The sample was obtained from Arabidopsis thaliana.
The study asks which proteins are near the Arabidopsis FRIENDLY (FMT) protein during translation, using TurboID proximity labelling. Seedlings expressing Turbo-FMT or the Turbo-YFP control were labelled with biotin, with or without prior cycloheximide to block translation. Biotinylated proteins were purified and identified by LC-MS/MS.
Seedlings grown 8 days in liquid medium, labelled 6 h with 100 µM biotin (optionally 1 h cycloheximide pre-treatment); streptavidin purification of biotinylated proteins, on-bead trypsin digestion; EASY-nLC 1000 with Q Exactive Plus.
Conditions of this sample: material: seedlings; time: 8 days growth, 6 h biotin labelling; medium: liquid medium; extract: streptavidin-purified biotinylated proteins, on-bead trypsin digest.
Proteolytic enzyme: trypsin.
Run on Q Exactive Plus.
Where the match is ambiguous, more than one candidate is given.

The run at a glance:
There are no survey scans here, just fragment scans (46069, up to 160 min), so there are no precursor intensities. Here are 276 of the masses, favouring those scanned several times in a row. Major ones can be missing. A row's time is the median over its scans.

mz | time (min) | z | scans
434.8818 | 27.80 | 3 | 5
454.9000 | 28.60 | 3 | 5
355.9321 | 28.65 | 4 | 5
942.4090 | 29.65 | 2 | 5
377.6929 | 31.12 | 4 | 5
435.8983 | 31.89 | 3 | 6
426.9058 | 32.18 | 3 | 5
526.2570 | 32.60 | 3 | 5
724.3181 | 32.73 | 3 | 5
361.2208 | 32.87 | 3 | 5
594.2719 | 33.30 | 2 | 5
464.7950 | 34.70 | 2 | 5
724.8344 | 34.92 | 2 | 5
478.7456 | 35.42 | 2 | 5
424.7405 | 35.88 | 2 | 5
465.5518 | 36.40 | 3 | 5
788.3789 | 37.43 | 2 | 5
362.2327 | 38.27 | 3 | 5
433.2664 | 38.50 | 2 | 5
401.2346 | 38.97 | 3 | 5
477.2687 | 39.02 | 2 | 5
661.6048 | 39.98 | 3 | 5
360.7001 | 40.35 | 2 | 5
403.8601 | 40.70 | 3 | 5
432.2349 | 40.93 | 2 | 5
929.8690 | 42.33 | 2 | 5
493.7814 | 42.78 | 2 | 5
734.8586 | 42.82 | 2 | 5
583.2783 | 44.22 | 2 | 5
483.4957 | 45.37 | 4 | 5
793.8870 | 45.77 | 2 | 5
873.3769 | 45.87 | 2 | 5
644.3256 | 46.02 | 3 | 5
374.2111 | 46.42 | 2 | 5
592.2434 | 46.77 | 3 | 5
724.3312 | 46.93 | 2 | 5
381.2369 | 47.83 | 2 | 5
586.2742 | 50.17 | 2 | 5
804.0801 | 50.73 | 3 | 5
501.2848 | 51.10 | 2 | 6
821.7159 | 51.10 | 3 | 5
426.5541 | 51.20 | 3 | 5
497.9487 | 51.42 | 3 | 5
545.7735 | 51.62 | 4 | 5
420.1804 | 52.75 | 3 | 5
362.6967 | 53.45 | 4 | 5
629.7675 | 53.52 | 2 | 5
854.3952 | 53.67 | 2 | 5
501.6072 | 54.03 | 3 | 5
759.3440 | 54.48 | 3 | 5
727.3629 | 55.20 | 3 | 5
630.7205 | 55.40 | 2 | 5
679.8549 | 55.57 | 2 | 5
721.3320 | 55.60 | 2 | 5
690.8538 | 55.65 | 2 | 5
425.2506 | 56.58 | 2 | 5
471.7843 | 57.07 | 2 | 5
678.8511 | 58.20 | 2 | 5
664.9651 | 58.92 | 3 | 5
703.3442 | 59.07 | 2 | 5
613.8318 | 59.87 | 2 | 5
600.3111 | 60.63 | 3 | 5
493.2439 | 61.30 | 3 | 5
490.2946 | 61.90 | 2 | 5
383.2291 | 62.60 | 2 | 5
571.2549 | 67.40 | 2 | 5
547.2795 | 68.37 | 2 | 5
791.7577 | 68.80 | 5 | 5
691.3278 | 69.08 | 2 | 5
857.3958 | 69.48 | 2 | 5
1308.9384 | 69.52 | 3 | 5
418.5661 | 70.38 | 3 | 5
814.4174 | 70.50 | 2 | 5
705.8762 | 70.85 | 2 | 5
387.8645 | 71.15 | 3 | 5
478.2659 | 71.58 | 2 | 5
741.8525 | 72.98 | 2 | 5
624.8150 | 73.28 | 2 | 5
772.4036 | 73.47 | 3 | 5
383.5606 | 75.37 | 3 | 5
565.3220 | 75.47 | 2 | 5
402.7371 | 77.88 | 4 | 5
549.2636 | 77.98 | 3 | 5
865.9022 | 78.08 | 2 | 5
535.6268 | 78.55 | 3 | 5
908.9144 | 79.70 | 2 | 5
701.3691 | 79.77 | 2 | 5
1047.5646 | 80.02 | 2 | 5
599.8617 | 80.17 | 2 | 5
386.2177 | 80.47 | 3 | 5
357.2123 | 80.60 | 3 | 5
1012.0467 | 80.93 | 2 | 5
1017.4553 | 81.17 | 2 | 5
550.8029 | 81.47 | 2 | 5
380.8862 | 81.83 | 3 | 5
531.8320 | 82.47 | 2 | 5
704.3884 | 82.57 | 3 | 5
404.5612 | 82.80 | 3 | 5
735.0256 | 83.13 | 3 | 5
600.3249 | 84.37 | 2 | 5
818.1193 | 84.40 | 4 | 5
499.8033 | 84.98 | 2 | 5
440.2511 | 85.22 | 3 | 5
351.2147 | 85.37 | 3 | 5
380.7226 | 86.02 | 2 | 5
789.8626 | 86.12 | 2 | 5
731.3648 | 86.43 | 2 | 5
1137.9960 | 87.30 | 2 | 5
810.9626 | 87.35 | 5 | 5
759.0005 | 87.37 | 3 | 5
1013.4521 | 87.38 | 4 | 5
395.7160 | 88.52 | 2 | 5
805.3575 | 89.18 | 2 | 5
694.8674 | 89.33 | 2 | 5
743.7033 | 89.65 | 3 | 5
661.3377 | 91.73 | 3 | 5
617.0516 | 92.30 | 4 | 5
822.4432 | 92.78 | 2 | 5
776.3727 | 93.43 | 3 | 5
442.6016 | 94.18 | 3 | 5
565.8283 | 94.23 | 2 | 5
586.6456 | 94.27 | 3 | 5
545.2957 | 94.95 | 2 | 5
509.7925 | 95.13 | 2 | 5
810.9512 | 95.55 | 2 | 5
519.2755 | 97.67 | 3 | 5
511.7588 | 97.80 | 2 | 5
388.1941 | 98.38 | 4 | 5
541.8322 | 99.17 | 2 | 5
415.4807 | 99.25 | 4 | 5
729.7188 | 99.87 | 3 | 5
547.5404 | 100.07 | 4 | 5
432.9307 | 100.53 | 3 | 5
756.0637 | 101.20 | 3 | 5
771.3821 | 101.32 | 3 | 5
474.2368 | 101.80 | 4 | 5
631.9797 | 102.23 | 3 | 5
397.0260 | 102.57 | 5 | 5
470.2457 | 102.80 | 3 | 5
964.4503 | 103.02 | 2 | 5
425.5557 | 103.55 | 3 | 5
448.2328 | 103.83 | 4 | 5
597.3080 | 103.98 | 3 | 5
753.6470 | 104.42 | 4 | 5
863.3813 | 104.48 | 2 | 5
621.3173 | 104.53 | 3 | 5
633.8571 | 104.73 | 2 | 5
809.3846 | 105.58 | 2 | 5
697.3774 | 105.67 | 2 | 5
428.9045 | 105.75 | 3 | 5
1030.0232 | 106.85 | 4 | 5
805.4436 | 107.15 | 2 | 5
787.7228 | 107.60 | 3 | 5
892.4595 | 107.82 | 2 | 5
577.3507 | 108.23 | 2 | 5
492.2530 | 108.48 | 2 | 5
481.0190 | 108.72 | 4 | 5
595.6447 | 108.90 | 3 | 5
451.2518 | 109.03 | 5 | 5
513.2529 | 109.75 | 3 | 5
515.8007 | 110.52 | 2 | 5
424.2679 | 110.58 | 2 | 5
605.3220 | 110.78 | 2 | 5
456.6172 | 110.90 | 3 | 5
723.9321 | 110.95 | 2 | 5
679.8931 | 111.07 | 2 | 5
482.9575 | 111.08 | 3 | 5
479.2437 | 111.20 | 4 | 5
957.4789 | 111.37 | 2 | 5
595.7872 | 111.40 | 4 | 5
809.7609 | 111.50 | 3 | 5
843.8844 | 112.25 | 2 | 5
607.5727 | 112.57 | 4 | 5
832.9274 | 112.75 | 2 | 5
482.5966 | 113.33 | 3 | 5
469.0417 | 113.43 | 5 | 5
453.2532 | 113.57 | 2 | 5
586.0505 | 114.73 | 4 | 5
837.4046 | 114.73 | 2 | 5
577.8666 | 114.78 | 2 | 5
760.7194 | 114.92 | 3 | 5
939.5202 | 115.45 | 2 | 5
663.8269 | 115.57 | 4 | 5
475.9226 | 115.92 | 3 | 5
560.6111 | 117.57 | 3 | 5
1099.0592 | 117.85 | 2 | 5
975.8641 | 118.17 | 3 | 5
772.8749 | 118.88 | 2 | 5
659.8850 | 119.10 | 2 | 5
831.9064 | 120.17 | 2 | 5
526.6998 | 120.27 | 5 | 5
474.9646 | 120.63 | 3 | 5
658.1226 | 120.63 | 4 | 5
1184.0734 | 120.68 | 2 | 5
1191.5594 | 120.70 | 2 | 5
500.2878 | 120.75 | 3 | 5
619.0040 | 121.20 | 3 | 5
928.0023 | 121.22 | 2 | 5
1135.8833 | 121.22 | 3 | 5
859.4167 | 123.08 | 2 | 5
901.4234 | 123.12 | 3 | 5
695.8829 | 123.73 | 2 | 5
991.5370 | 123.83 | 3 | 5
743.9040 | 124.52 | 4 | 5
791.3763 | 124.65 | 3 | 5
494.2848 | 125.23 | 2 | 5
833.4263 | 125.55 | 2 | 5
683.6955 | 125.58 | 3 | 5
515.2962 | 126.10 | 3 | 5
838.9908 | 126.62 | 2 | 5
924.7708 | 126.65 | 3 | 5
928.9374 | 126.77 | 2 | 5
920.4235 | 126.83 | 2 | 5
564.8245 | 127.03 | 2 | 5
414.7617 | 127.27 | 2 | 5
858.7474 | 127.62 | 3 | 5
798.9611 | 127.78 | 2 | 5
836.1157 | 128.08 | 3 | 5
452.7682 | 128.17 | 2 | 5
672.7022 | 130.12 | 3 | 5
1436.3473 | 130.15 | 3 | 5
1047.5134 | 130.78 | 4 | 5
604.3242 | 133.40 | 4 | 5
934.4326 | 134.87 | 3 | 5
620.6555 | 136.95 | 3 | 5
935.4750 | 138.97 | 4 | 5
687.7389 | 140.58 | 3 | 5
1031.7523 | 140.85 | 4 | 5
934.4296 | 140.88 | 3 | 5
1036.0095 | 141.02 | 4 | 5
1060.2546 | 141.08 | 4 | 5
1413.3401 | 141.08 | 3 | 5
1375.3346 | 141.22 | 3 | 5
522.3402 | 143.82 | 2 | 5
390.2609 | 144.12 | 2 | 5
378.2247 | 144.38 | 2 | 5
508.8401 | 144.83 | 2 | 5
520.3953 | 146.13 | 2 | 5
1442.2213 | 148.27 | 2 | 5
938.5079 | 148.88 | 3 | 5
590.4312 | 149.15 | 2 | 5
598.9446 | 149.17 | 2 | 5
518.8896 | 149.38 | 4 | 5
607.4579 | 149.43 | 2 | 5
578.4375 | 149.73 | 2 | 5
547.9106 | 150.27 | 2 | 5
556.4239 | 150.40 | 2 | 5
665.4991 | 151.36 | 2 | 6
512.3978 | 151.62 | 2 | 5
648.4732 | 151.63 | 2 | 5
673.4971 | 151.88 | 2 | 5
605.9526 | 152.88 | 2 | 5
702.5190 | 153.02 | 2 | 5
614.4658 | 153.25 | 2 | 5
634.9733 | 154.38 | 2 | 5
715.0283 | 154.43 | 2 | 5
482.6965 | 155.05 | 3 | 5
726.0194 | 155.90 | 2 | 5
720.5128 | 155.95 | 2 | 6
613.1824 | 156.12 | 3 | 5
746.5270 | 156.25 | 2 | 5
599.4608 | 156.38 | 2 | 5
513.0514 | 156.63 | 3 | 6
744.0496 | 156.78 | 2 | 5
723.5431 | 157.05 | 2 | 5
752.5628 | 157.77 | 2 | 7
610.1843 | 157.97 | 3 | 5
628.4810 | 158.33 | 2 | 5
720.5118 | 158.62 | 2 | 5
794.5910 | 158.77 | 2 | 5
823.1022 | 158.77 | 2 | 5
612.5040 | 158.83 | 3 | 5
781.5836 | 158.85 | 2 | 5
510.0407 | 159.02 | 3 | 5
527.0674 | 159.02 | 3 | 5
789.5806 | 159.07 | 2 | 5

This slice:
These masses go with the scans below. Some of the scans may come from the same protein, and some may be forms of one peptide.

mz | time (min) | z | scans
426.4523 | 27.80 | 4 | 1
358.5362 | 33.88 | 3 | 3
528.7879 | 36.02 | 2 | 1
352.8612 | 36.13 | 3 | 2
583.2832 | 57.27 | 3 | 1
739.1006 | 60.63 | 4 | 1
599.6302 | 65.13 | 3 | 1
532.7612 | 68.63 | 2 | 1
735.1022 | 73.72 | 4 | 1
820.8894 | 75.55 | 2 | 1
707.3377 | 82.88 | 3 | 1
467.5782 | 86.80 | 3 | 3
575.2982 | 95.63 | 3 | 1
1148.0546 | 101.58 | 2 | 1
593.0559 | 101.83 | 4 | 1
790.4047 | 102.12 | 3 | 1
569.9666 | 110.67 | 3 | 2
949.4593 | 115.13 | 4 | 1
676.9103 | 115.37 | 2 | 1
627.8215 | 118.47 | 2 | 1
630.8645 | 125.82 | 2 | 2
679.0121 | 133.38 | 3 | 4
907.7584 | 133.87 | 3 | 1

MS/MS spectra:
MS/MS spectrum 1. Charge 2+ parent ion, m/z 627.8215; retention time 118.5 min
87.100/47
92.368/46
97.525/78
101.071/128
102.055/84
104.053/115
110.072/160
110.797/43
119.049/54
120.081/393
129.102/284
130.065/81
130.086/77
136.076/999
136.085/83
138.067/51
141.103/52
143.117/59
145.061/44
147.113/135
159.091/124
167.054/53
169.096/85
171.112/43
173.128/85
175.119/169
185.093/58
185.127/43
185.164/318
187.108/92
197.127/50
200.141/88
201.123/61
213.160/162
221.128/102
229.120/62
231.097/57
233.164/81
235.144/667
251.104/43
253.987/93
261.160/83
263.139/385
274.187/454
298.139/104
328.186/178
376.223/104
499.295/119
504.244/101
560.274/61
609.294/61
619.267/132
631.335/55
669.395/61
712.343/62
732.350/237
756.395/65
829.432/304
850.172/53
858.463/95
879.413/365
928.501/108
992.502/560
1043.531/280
Likeliest peptide: YVLFLDDDVR
Estimated probability: 99%
Could also be: none close
Labelled peaks: y1+ at 175.119 | y2+ at 274.187 | y4+ at 504.244 | y5+ at 619.267 | y6+ at 732.350 | y7+ at 879.413 | y8+ at 992.502 | b2+ at 263.139 | b3+ at 376.223 | a2+ at 235.144 | internal-VL-CO at 185.164 | internal-LD-CO at 201.123 | internal-VL at 213.160 | internal-LD at 229.120 | internal-LF-CO at 233.164 | internal-LF at 261.160 | imm F at 120.081 | imm Y at 136.076

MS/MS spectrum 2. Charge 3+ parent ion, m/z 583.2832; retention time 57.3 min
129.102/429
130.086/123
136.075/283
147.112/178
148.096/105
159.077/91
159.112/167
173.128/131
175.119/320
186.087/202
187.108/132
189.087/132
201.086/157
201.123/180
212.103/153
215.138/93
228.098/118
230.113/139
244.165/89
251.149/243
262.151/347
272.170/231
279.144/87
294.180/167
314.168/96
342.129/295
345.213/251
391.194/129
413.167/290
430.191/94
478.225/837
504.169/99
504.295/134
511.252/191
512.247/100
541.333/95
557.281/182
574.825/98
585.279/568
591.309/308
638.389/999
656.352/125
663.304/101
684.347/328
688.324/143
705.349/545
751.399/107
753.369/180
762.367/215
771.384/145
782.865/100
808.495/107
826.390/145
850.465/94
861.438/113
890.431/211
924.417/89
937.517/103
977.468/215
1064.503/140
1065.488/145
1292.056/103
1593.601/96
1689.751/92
Likeliest peptide: LHGGGYVSSGQNLSESR
Estimated probability: 99%
Could also be: none close
Labelled peaks: y1+ at 175.119 | y2+ at 262.151 | y3+ at 391.194 | y4+ at 478.225 | y5+ at 591.309 | y6+ at 705.349 | y8+ at 890.431 | y9+ at 977.468 | y10+ at 1064.503 | b2+ at 251.149 | b6+ at 585.279 | b7+ at 684.347 | b8+ at 771.384 | y6-NH3+ at 688.324 | b8-H2O+ at 753.369 | a6+ at 557.281 | a7+ at 656.352 | imm Y at 136.075

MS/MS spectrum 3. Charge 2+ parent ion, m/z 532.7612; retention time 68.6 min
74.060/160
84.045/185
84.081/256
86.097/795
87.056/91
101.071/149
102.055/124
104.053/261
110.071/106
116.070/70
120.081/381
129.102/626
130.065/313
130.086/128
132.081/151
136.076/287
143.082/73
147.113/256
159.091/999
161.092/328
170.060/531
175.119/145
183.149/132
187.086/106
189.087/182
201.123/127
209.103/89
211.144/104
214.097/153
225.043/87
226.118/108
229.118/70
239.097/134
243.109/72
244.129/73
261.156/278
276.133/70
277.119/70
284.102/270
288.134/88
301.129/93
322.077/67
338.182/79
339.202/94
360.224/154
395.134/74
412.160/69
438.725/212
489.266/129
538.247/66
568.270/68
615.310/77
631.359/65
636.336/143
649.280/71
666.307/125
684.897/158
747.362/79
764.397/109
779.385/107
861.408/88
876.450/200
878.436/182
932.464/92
Likeliest peptide: WNQFEVNK
Estimated probability: 99%
Could also be: none close
Labelled peaks: y1+ at 147.113 | y2+ at 261.156 | y3+ at 360.224 | y4+ at 489.266 | y5+ at 636.336 | y6+ at 764.397 | y7+ at 878.436 | b2+ at 301.129 | y1-H2O+ at 129.102 | y1-NH3+ at 130.086 | y2-NH3+ at 244.129 | y6-NH3+ at 747.362 | y7-NH3+ at 861.408 | b2-NH3+ at 284.102 | b3-NH3+ at 412.160 | imm E-H2O at 84.045 | imm K-NH3 at 84.081 | imm N at 87.056 | imm Q at 101.071 | imm E at 102.055 | imm F at 120.081 | imm W at 159.091

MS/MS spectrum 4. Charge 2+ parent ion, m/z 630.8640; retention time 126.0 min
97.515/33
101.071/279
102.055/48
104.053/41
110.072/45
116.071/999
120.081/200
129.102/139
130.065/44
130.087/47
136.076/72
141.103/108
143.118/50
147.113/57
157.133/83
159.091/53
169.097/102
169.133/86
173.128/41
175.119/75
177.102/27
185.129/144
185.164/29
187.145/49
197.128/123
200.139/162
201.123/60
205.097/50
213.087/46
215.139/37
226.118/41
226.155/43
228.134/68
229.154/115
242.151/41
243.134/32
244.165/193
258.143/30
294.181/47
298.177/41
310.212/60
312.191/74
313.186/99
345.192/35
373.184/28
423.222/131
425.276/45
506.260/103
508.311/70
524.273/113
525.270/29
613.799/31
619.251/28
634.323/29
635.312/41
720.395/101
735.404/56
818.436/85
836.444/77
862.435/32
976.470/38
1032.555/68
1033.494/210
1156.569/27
Likeliest peptide: ALQPDPITPVIP
Estimated probability: 99%
Could also be: none close
Labelled peaks: y1+ at 116.071 | y2+ at 229.154 | y4+ at 425.276 | b2+ at 185.129 | b3+ at 313.186 | b5+ at 525.270 | b7+ at 735.404 | b8+ at 836.444 | b10+ at 1032.555 | y3-H2O+ at 310.212 | y5-H2O+ at 508.311 | b8-H2O+ at 818.436 | a2+ at 157.133 | internal-PIT-H2O at 294.181 | internal-TPV at 298.177 | internal-PIT at 312.191 | internal-PDPI at 423.222 | internal-PDPIT at 524.273 | imm Q at 101.071

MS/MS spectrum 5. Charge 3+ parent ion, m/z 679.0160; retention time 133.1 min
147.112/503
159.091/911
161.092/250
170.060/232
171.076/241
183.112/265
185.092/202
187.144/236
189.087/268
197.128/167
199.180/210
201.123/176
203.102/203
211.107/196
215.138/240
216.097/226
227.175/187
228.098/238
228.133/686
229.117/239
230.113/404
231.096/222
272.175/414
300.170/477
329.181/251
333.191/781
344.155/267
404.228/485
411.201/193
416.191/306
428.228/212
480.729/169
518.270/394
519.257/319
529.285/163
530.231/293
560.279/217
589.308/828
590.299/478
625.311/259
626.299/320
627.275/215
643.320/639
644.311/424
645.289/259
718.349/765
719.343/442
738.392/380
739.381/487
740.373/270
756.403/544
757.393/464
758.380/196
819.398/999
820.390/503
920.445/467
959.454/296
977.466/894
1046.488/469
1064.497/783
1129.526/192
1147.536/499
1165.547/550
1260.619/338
Likeliest peptide: not identified
Several fragments fit a peptide of similar m/z: INTQWLLTSGTTEANAWK, charge 3, m/z 678.68; its peaks: y1+ at 147.112 | b2+ at 228.133 | b3+ at 329.181 | y2+ at 333.191 | y3+ at 404.228 | y4+ at 518.270 | y5+ at 589.308 | b5+ at 643.320 | y6+ at 718.349 | b6+ at 756.403 | y7+ at 819.398 | y8+ at 920.445 | y9+ at 977.466 | y10+ at 1064.497 | y11+ at 1165.547

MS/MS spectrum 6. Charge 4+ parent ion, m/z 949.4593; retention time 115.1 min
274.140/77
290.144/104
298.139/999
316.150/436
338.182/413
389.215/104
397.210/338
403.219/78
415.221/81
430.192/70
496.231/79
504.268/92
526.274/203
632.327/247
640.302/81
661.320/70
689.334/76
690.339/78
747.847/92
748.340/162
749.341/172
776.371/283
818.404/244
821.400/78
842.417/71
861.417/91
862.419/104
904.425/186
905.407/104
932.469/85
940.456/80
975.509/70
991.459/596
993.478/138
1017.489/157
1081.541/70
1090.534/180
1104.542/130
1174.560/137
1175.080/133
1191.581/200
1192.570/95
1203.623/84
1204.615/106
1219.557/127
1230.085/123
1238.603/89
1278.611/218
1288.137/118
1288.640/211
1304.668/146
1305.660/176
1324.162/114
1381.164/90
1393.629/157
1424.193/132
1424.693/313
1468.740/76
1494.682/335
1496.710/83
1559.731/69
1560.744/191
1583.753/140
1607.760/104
Likeliest peptide: DLSVSSNNMSNAVQGEKPSELLTDSSISQSYHVDR
Estimated probability: 90%
Could also be: none close
Labelled peaks: y2+ at 290.144 | y3+ at 389.215 | y4+ at 526.274 | y5+ at 689.334 | y6+ at 776.371 | y7+ at 904.425 | y8+ at 991.459 | y8++ at 496.231 | y9+ at 1104.542 | y10+ at 1191.581 | y11+ at 1278.611 | y12+ at 1393.629 | y13+ at 1494.682 | y13++ at 747.847 | y14+ at 1607.760 | y18++ at 1017.489 | y19++ at 1081.541 | y21++ at 1174.560 | y22++ at 1238.603 | y23++ at 1288.137 | y26++ at 1424.193 | y27+++ at 993.478 | b3+ at 316.150 | b4+ at 415.221 | y22-NH3++ at 1230.085 | b3-H2O+ at 298.139 | b4-H2O+ at 397.210 | b23-H2O++ at 1192.570 | internal-SVS at 274.140 | y23++ isotope at 1288.640 | y26++ isotope at 1424.693

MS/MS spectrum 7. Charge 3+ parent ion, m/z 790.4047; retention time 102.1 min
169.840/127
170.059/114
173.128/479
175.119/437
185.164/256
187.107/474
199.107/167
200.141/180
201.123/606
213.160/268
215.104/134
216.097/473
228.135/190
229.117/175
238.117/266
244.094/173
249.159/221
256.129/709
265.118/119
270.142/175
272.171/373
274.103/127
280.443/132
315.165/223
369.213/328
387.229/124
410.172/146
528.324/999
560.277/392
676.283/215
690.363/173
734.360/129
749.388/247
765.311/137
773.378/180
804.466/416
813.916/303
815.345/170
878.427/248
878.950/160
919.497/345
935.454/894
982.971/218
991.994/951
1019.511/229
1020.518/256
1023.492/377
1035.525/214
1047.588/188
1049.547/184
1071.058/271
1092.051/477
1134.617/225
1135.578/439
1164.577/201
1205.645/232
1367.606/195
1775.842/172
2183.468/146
Likeliest peptide: VSSILNEEYEASKDYIPQKR
Estimated probability: 99%
Could also be: none close
Labelled peaks: y1+ at 175.119 | y4+ at 528.324 | y6+ at 804.466 | y7+ at 919.497 | y8+ at 1047.588 | y9+ at 1134.617 | y10+ at 1205.645 | y12++ at 749.388 | y13++ at 813.916 | y14++ at 878.427 | y15++ at 935.454 | y16++ at 991.994 | y18++ at 1092.051 | y19++ at 1135.578 | b2+ at 187.107 | b4+ at 387.229 | y16-H2O++ at 982.971 | b3-H2O+ at 256.129 | b4-H2O+ at 369.213 | internal-SI-CO at 173.128 | internal-LN-CO at 200.141 | internal-SI at 201.123 | internal-NE-CO at 216.097 | internal-LN at 228.135 | internal-NE at 244.094

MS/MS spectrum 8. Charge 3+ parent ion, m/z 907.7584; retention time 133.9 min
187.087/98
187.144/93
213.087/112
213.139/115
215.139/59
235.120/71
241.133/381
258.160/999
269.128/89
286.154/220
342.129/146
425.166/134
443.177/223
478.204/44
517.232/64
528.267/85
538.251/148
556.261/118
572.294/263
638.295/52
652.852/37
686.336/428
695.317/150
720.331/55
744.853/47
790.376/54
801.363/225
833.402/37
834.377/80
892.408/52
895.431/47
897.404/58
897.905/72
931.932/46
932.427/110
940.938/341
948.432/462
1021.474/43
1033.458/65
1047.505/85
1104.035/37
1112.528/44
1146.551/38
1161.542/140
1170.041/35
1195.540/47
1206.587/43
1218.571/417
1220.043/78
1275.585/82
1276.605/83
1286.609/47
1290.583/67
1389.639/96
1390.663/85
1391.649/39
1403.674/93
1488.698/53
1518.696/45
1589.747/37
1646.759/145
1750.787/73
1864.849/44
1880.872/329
Likeliest peptide: WVPDETIPHGADLENVFDNPWNR
Estimated probability: 99%
Could also be: none close
Labelled peaks: y4+ at 572.294 | y5+ at 686.336 | y6+ at 801.363 | y7+ at 948.432 | y8+ at 1047.505 | y9+ at 1161.542 | y10+ at 1290.583 | y11+ at 1403.674 | y12+ at 1518.696 | y13+ at 1589.747 | y14+ at 1646.759 | y15++ at 892.408 | y16+ at 1880.872 | y16++ at 940.938 | y19++ at 1112.528 | y20++ at 1170.041 | y21++ at 1218.571 | b2+ at 286.154 | y16-H2O++ at 931.932 | y16-NH3++ at 932.427 | a2+ at 258.160 | internal-TI-CO at 187.144 | internal-PD at 213.087 | internal-TI at 215.139 | internal-PH at 235.120 | internal-PDE at 342.129 | internal-PDET at 443.177 | internal-PHGAD at 478.204 | internal-PDETI at 556.261

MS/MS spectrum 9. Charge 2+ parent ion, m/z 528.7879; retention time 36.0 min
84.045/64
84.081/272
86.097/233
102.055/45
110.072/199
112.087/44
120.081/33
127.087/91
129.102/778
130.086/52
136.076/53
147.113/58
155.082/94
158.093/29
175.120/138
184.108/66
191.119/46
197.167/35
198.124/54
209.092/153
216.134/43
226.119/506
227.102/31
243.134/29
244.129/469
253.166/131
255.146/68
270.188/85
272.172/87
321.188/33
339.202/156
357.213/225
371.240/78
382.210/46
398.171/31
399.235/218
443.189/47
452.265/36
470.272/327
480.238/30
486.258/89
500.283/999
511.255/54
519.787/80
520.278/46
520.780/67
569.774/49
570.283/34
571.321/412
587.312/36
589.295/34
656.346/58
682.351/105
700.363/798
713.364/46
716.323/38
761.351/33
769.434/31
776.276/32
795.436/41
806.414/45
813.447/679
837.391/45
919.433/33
Likeliest peptide: DKIETPTPR
Estimated probability: 99%
Could also be: none close
Labelled peaks: y1+ at 175.120 | y2+ at 272.172 | y4+ at 470.272 | y5+ at 571.321 | y6+ at 700.363 | y7+ at 813.447 | b2+ at 244.129 | b3+ at 357.213 | b4+ at 486.258 | y1-NH3+ at 158.093 | y2-NH3+ at 255.146 | y4-H2O+ at 452.265 | y6-H2O+ at 682.351 | y7-H2O+ at 795.436 | b2-H2O+ at 226.119 | b2-NH3+ at 227.102 | b3-H2O+ at 339.202 | b5-NH3+ at 570.283 | a2+ at 216.134 | p-H2O++ at 519.787 | p-NH3++ at 520.278 | internal-IE at 243.134 | imm E-H2O at 84.045 | imm K-NH3 at 84.081 | imm L/I at 86.097 | imm E at 102.055 | imm R-NH3 at 112.087

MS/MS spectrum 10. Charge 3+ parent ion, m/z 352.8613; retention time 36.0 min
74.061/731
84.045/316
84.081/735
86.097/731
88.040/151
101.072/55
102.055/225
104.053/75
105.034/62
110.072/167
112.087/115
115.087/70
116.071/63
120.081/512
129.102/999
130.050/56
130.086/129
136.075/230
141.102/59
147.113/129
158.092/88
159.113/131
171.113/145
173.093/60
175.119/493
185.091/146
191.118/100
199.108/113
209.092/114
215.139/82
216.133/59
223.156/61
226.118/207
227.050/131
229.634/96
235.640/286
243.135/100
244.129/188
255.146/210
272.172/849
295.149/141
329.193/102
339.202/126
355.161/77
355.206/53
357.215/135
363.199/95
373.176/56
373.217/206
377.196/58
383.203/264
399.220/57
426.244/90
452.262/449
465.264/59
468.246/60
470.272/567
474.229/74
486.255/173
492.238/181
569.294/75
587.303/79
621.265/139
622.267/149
Same neutral mass as scan 9, at another charge and at about the same time. The peaks in common include scan 9's b2+, b3+, b4+, y1+, y2+ and y4+.
Likeliest peptide: DKIETPTPR
Estimated probability: 99%
Could also be: none close
Labelled peaks: y1+ at 175.119 | y2+ at 272.172 | y3+ at 373.217 | y4+ at 470.272 | y4++ at 235.640 | b2+ at 244.129 | b3+ at 357.215 | b4+ at 486.255 | b5+ at 587.303 | y1-NH3+ at 158.092 | y2-NH3+ at 255.146 | y3-H2O+ at 355.206 | y4-H2O+ at 452.262 | b2-H2O+ at 226.118 | b3-H2O+ at 339.202 | b4-H2O+ at 468.246 | b5-H2O+ at 569.294 | a1+ at 88.040 | a2+ at 216.133 | internal-TP-CO at 171.113 | internal-TP at 199.108 | internal-IE-CO at 215.139 | internal-IE at 243.135 | imm T at 74.061 | imm E-H2O at 84.045 | imm K-NH3 at 84.081 | imm L/I at 86.097 | imm E at 102.055 | imm R-NH3 at 112.087

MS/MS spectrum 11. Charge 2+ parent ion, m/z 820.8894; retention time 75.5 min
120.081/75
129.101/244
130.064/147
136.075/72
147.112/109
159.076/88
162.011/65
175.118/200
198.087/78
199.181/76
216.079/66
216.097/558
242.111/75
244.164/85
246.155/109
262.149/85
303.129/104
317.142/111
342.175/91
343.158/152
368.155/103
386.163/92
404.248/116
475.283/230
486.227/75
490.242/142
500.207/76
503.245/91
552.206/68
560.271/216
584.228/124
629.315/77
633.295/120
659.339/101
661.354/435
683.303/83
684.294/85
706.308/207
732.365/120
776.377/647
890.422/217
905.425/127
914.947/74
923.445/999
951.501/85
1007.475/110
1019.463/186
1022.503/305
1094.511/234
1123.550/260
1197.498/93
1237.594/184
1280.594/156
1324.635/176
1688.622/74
Likeliest peptide: TNTSNTVFN(deam)GEAGSLK
Estimated probability: 99%
Could also be: none close
Labelled peaks: y1+ at 147.112 | y4+ at 404.248 | y5+ at 475.283 | y7+ at 661.354 | y8+ at 776.377 | y9+ at 923.445 | y10+ at 1022.503 | y11+ at 1123.550 | y12+ at 1237.594 | y13+ at 1324.635 | b2+ at 216.097 | b3+ at 317.142 | y1-H2O+ at 129.101 | y9-H2O+ at 905.425 | y10-NH3++ at 503.245 | b2-H2O+ at 198.087 | b4-H2O+ at 386.163 | b5-H2O+ at 500.207 | internal-NTS at 303.129 | imm F at 120.081

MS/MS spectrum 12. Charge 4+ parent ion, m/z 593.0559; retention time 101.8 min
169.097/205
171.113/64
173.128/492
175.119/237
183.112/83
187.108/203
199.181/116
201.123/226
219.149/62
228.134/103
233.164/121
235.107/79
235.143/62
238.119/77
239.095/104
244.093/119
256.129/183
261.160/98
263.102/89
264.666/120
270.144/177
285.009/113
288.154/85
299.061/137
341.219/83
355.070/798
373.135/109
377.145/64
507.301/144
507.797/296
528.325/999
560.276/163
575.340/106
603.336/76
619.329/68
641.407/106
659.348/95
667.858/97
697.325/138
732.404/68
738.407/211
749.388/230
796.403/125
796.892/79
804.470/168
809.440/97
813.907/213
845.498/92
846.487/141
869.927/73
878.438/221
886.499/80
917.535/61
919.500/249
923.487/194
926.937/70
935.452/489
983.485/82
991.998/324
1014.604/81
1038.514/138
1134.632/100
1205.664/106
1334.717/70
The same neutral mass as scan 7, in a different charge state and at about the same time. Recurring here: scan 7's y7+, y9+, y10+, y12++, y13++, y14++, y15++ and y16++.
Likeliest peptide: VSSILNEEYEASKDYIPQKR
Estimated probability: 99%
Could also be: none close
Labelled peaks: y1+ at 175.119 | y4+ at 528.325 | y4++ at 264.666 | y5+ at 641.407 | y6+ at 804.470 | y7+ at 919.500 | y9+ at 1134.632 | y10+ at 1205.664 | y10++ at 603.336 | y11+ at 1334.717 | y11++ at 667.858 | y12++ at 749.388 | y13++ at 813.907 | y14++ at 878.438 | y15++ at 935.452 | y16++ at 991.998 | b2+ at 187.108 | y11-NH3++ at 659.348 | y14-NH3++ at 869.927 | y15-NH3++ at 926.937 | y16-NH3++ at 983.485 | b2-H2O+ at 169.097 | b3-H2O+ at 256.129 | internal-SI-CO at 173.128 | internal-SI-H2O at 183.112 | internal-SI at 201.123 | internal-LN at 228.134 | internal-NE at 244.093 | internal-SSI-H2O at 270.144 | internal-SSI at 288.154 | internal-ILN at 341.219 | internal-NEE at 373.135

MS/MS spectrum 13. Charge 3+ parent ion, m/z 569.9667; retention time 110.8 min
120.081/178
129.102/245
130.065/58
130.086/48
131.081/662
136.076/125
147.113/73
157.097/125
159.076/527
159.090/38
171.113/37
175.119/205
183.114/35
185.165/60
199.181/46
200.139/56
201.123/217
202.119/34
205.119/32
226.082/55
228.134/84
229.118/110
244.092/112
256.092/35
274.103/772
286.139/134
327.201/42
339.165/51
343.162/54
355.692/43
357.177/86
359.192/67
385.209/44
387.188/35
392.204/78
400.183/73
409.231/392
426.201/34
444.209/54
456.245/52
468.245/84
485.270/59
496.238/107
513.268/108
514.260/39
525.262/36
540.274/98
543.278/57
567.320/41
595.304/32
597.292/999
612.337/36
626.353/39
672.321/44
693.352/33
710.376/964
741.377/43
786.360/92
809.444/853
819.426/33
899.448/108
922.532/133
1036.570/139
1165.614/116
Likeliest peptide: SADLGVENIVIGMPHR
Estimated probability: 99%
Could also be: none close
Labelled peaks: y1+ at 175.119 | y3+ at 409.231 | y3++ at 205.119 | y4+ at 540.274 | y5+ at 597.292 | y6+ at 710.376 | y6++ at 355.692 | y7+ at 809.444 | y8+ at 922.532 | y9+ at 1036.570 | y10+ at 1165.614 | b2+ at 159.076 | b3+ at 274.103 | b4+ at 387.188 | b5+ at 444.209 | b6+ at 543.278 | b7+ at 672.321 | b8+ at 786.360 | b9+ at 899.448 | y3-NH3+ at 392.204 | y6-NH3+ at 693.352 | b3-H2O+ at 256.092 | b5-H2O+ at 426.201 | b6-H2O+ at 525.262 | a2+ at 131.081 | a4+ at 359.192 | internal-GV-CO at 129.102 | internal-GV at 157.097 | internal-LG at 171.113 | internal-NI-CO at 200.139 | internal-DL-CO at 201.123 | internal-EN-H2O at 226.082 | internal-NI at 228.134 | internal-DL at 229.118 | internal-EN at 244.092 | internal-DLG at 286.139 | internal-NIV at 327.201 | internal-ENI-H2O at 339.165 | internal-VEN at 343.162 | internal-ENI at 357.177 | internal-DLGV at 385.209 | internal-GVEN at 400.183 | internal-VENI at 456.245

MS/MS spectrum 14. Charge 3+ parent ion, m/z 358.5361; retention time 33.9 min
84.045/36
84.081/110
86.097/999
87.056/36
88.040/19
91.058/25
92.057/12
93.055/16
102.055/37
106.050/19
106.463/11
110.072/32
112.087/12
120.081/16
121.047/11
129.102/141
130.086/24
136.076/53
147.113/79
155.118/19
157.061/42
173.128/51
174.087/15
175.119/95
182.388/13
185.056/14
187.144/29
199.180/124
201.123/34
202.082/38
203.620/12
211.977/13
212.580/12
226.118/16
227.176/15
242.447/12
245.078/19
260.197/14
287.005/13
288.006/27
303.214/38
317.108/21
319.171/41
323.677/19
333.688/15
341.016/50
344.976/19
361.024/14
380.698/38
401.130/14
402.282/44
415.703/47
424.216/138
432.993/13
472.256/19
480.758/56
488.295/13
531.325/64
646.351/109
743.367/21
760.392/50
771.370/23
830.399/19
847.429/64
Likeliest peptide: ILSNDEVKR
Estimated probability: 99%
Could also be: none close
Labelled peaks: y1+ at 175.119 | y2+ at 303.214 | y3+ at 402.282 | y4+ at 531.325 | y5+ at 646.351 | y5++ at 323.677 | y6+ at 760.392 | y6++ at 380.698 | y7+ at 847.429 | y7++ at 424.216 | y8++ at 480.758 | b2+ at 227.176 | y6-NH3+ at 743.367 | y7-NH3+ at 830.399 | y7-NH3++ at 415.703 | a2+ at 199.180 | internal-LS-CO at 173.128 | internal-SN-CO at 174.087 | internal-LS at 201.123 | internal-SN at 202.082 | internal-DE at 245.078 | internal-SND at 317.108 | imm E-H2O at 84.045 | imm K-NH3 at 84.081 | imm L/I at 86.097 | imm N at 87.056 | imm D at 88.040 | imm E at 102.055 | imm R-NH3 at 112.087

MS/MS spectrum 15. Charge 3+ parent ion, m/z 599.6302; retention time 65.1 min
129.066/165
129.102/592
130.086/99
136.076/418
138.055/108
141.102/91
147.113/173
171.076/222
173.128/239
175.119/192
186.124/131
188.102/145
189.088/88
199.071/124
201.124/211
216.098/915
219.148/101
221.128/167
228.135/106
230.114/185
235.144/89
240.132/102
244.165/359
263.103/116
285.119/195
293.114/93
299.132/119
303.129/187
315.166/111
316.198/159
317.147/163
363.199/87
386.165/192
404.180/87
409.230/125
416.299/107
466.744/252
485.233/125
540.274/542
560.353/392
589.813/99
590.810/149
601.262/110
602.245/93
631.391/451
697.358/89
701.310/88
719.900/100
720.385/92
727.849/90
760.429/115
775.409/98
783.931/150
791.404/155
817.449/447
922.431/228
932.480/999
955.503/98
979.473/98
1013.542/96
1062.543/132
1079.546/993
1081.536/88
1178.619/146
Against scan 11, this peptide measures about 156.10 Da heavier. Recurring here: scan 11's b2+ and b3+. Shifted by that mass: scan 11's y4+ to 560.353 (y5+ here), y5+ to 631.391 (y6+ here), y7+ to 817.449 (y8+ here), y8+ to 932.480 (y9+ here), y9+ to 1079.546 (y10+ here).
Likeliest peptide: TNTSNTVFN(deam)GEAGSLKR
Estimated probability: 99%
Could also be: none close
Labelled peaks: y1+ at 175.119 | y3+ at 416.299 | y5+ at 560.353 | y6+ at 631.391 | y6++ at 316.198 | y7+ at 760.429 | y8+ at 817.449 | y8++ at 409.230 | y9+ at 932.480 | y9++ at 466.744 | y10+ at 1079.546 | y10++ at 540.274 | y11+ at 1178.619 | y11++ at 589.813 | y13++ at 697.358 | y15++ at 791.404 | b2+ at 216.098 | b3+ at 317.147 | b4+ at 404.180 | b2-NH3+ at 199.071 | b3-H2O+ at 299.132 | b4-H2O+ at 386.165 | b6-H2O+ at 601.262 | b6-NH3+ at 602.245 | b7-NH3+ at 701.310 | a2+ at 188.102 | internal-AG at 129.066 | internal-TS-H2O at 171.076 | internal-TV-CO at 173.128 | internal-TS at 189.088 | internal-TV at 201.124 | internal-FN(deam) at 263.103 | internal-NTS-H2O at 285.119 | internal-NTS at 303.129 | internal-NTV at 315.166

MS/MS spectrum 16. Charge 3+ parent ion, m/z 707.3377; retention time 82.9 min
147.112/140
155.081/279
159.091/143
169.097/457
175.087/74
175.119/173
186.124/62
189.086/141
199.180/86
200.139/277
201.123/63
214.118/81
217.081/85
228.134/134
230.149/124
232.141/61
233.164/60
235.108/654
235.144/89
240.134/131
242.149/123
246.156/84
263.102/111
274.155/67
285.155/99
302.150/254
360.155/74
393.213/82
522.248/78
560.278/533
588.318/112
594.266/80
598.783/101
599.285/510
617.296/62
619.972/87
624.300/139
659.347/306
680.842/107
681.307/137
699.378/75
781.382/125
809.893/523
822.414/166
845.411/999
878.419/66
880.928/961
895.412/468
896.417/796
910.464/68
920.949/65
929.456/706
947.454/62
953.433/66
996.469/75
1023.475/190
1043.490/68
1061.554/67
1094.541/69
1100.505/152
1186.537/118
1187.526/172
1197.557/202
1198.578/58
Likeliest peptide: DFPAAGSNISESQLDEQRR
Estimated probability: 99%
Could also be: none close
Labelled peaks: y1+ at 175.119 | y4+ at 588.318 | y10++ at 624.300 | y11++ at 680.842 | y13++ at 781.382 | y14++ at 809.893 | y15++ at 845.411 | y16++ at 880.928 | y17++ at 929.456 | y17+++ at 619.972 | b2+ at 263.102 | b3+ at 360.155 | y17-NH3++ at 920.949 | a2+ at 235.108 | internal-PAA at 240.134

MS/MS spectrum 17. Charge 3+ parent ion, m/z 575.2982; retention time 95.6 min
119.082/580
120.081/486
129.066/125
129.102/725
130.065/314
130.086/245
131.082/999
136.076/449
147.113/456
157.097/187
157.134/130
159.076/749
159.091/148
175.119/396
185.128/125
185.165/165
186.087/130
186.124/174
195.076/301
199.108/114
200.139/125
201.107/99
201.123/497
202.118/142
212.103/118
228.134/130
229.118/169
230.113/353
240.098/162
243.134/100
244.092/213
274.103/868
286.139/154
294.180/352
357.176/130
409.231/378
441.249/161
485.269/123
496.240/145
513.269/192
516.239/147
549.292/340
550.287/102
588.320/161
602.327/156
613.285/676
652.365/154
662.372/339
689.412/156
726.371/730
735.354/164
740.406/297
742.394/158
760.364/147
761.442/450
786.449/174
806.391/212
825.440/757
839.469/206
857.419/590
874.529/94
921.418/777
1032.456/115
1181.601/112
Relative to scan 13, this peptide measures about 15.99 Da heavier. Shared peaks include that scan's b2+, b3+, y1+ and y3+. Shifted by that mass: scan 13's y5+ to 613.285, y6+ to 726.371, y7+ to 825.440, y10+ to 1181.601.
Likeliest peptide: SADLGVENIVIGM(ox)PHR
Estimated probability: 99%
Could also be: none close
Labelled peaks: y1+ at 175.119 | y3+ at 409.231 | y5+ at 613.285 | y6+ at 726.371 | y7+ at 825.440 | y10+ at 1181.601 | b2+ at 159.076 | b3+ at 274.103 | y5-CH4SO+ at 549.292 | y6-CH4SO+ at 662.372 | y7-CH4SO+ at 761.442 | y8-CH4SO+ at 874.529 | a2+ at 131.082 | internal-DLG at 286.139 | internal-ENI at 357.176
Likely also present: TQDAM(ox)FFFK, charge 2, m/z 575.77; its peaks: y1+ at 147.113 | b2+ at 230.113 | y2+ at 294.180 | y3+ at 441.249 | y4+ at 588.320 | y5+ at 735.354 | y6+ at 806.391 | y7+ at 921.418

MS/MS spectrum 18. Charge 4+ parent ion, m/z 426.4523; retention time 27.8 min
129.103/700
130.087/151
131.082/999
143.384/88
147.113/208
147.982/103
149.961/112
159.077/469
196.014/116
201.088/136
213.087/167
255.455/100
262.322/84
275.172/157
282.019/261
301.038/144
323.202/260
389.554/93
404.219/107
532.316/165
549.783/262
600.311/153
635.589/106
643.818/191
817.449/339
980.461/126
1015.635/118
Likeliest peptide: SAEESTSGHGDIKEGAK
Estimated probability: 99%
Could also be: none close
Labelled peaks: y1+ at 147.113 | y3+ at 275.172 | y4+ at 404.219 | y5+ at 532.316 | y6++ at 323.202 | y8+ at 817.449 | y11++ at 549.783 | y12++ at 600.311 | y13++ at 643.818 | b2+ at 159.077 | y1-H2O+ at 129.103 | y1-NH3+ at 130.087 | a2+ at 131.082 | internal-AE at 201.088

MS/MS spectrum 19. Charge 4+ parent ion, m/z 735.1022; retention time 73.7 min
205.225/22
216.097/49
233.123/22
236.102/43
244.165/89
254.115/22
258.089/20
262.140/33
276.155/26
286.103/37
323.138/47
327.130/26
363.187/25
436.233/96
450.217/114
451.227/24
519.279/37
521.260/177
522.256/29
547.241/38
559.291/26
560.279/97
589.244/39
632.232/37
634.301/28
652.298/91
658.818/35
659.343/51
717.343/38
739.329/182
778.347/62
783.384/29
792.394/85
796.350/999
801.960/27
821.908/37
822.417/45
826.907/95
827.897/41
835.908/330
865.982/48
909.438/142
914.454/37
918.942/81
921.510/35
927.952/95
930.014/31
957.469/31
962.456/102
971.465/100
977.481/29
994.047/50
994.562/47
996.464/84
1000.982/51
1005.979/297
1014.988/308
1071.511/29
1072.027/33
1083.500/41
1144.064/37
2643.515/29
Likeliest peptide: SSESRPGPSTSSRPGLSPSSSIGSMASSEK
Estimated probability: 90%
Could also be: none close
Labelled peaks: y2+ at 276.155 | y3+ at 363.187 | y4+ at 450.217 | y5+ at 521.260 | y6+ at 652.298 | y7+ at 739.329 | y8+ at 796.350 | y9+ at 909.438 | y10+ at 996.464 | y11+ at 1083.500 | y13++ at 634.301 | b5+ at 547.241 | b13++ at 658.818 | b16++ at 792.394 | b17++ at 835.908 | b19++ at 927.952 | b20++ at 971.465 | b21++ at 1014.988 | b22++ at 1071.511 | y8-H2O+ at 778.347 | b3-H2O+ at 286.103 | b16-H2O++ at 783.384 | b17-H2O++ at 826.907 | b19-H2O++ at 918.942 | b20-H2O++ at 962.456 | b21-H2O++ at 1005.979

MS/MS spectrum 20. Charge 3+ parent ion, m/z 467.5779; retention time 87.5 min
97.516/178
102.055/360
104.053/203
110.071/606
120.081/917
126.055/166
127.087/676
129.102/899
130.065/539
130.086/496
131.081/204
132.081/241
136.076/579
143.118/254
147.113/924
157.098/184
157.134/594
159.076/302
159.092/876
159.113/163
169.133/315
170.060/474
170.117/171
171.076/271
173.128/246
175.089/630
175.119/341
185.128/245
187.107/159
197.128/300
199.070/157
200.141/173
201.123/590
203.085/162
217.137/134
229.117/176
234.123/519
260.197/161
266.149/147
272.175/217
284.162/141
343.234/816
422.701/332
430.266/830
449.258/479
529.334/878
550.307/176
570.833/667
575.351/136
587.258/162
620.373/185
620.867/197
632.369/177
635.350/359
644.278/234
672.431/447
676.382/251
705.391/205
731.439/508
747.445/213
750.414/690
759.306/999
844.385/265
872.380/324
Likeliest peptide: DWREDGIVSPVK
Estimated probability: 98%
Could also be: none close
Labelled peaks: y1+ at 147.113 | y3+ at 343.234 | y4+ at 430.266 | y5+ at 529.334 | y10++ at 550.307 | b4+ at 587.258 | b6+ at 759.306 | y1-H2O+ at 129.102 | y1-NH3+ at 130.086 | internal-VSP-H2O at 266.149 | internal-VSP at 284.162 | imm E at 102.055 | imm W at 159.092

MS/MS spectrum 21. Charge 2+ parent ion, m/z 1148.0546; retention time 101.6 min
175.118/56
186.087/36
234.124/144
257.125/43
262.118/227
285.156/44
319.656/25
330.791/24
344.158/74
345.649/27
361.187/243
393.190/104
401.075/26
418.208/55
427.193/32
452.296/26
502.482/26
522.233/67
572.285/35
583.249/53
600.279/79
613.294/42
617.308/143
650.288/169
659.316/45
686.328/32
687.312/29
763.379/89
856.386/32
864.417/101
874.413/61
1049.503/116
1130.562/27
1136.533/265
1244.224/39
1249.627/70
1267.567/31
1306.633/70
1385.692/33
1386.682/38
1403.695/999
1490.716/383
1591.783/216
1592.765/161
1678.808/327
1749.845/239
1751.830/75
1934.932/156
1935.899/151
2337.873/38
Likeliest peptide: NFVGQASTSPGISGQTIQESMR
Estimated probability: 99%
Could also be: none close
Labelled peaks: y1+ at 175.118 | y3+ at 393.190 | y4+ at 522.233 | y5+ at 650.288 | y6+ at 763.379 | y7+ at 864.417 | y9+ at 1049.503 | y10+ at 1136.533 | y11+ at 1249.627 | y12+ at 1306.633 | y13+ at 1403.695 | y14+ at 1490.716 | y15+ at 1591.783 | y16+ at 1678.808 | y17+ at 1749.845 | y19+ at 1934.932 | b2+ at 262.118 | b3+ at 361.187 | b4+ at 418.208 | b6+ at 617.308 | y13-H2O+ at 1385.692 | y13-NH3+ at 1386.682 | b3-NH3+ at 344.158 | b6-NH3+ at 600.279 | b7-H2O+ at 686.328 | b7-NH3+ at 687.312 | b9-H2O+ at 874.413 | a2+ at 234.124 | internal-GQ at 186.087 | internal-GQA at 257.125 | internal-VGQ at 285.156

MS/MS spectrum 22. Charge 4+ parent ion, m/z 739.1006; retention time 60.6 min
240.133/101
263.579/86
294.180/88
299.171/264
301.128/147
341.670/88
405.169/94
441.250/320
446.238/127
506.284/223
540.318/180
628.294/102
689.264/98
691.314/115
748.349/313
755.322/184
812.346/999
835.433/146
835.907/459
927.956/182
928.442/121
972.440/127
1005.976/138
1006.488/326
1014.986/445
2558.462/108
Compared with scan 19, the neutral mass is about 15.99 Da heavier. Shared peaks include scan 19's b17++, b19++ and b21++. Shifted by that mass: that scan's y7+ to 755.322, y8+ to 812.346.
Likeliest peptide: SSESRPGPSTSSRPGLSPSSSIGSM(ox)ASSEK
Estimated probability: 60%
Could also be: none close
Labelled peaks: y7+ at 755.322 | y8+ at 812.346 | b17++ at 835.907 | b19++ at 927.956 | b21++ at 1014.986 | y8-CH4SO+ at 748.349 | b21-H2O++ at 1005.976

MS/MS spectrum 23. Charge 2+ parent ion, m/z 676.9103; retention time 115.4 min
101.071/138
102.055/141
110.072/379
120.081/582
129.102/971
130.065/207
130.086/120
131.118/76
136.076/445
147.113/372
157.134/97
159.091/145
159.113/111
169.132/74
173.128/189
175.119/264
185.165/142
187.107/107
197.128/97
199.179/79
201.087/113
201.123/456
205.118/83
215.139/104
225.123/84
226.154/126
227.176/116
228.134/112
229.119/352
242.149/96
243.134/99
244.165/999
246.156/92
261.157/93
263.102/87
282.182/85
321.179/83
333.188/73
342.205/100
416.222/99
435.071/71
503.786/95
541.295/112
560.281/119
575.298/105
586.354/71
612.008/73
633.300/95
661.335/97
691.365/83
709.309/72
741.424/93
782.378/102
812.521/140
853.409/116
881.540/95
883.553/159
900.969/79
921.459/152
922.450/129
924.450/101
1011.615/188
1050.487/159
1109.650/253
Likeliest peptide: DLIQALLVKDPK
Estimated probability: 99%
Could also be: none close
Labelled peaks: y1+ at 147.113 | y2+ at 244.165 | y5+ at 586.354 | y7+ at 812.521 | y8+ at 883.553 | y9+ at 1011.615 | b2+ at 229.119 | b3+ at 342.205 | b5+ at 541.295 | b10+ at 1109.650 | y1-H2O+ at 129.102 | y1-NH3+ at 130.086 | y2-H2O+ at 226.154 | a2+ at 201.123 | imm Q at 101.071

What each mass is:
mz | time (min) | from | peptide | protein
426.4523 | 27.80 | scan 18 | SAEESTSGHGDIKEGAK | CID4
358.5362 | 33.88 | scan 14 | ILSNDEVKR | PTAC16
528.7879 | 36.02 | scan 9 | DKIETPTPR | 2-oxoglutarate dehydrogenase, mitochondrial (Q9ZRQ2)
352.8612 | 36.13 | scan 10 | DKIETPTPR | 2-oxoglutarate dehydrogenase, mitochondrial (Q9ZRQ2)
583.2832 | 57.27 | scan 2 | LHGGGYVSSGQNLSESR | APUM2
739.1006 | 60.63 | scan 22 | SSESRPGPSTSSRPGLSPSSSIGSM(ox)ASSEK (uncertain) | CID4, if the peptide is right
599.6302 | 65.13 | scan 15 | TNTSNTVFN(deam)GEAGSLKR | CID4
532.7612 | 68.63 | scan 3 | WNQFEVNK | CID4 (or a close relative)
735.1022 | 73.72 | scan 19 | SSESRPGPSTSSRPGLSPSSSIGSMASSEK | CID4
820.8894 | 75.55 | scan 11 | TNTSNTVFN(deam)GEAGSLK | CID4
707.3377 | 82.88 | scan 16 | DFPAAGSNISESQLDEQRR | CID4
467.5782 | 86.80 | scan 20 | DWREDGIVSPVK | ALEU (or a close relative)
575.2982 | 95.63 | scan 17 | SADLGVENIVIGM(ox)PHR | 2-oxoglutarate dehydrogenase, mitochondrial (Q9ZRQ2)
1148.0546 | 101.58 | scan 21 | NFVGQASTSPGISGQTIQESMR | 2-oxoglutarate dehydrogenase, mitochondrial (Q9ZRQ2)
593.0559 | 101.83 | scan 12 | VSSILNEEYEASKDYIPQKR | 2-oxoglutarate dehydrogenase, mitochondrial (Q9ZRQ2)
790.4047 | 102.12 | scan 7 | VSSILNEEYEASKDYIPQKR | 2-oxoglutarate dehydrogenase, mitochondrial (Q9ZRQ2)
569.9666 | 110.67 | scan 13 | SADLGVENIVIGMPHR | 2-oxoglutarate dehydrogenase, mitochondrial (Q9ZRQ2)
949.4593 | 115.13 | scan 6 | DLSVSSNNMSNAVQGEKPSELLTDSSISQSYHVDR | CID4
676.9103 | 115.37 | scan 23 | DLIQALLVKDPK | non-specific serine/threonine protein kinase (Q8RY37)
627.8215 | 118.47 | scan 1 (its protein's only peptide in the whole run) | YVLFLDDDVR | ceramide glucosyltransferase (A0A7G2EAA4) (rests on one peptide)
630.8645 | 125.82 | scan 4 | ALQPDPITPVIP | 2-oxoglutarate dehydrogenase, mitochondrial (Q9ZRQ2)
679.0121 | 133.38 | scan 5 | unassigned | -
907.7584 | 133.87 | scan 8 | WVPDETIPHGADLENVFDNPWNR | CID4

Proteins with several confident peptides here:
- Scans 3, 6, 8, 11, 15, 16, 18 and 19: 8 peptides of Polyadenylate-binding protein-interacting protein 4 (CID4, Q94AM9). These scans cover residues 27-43, 131-165, 172-194, 196-203, 350-368, 380-396 and 435-464 of its 595 residues. 1 of the peptides could also come from a close relative. Scan 22 may belong here too.
- Scans 4, 7, 9, 10, 12, 13, 17 and 21: 5 peptides of 2-oxoglutarate dehydrogenase, mitochondrial (Q9ZRQ2). These scans cover residues 102-123, 224-232, 285-300, 554-573 and 1016-1027 of its 1027 residues.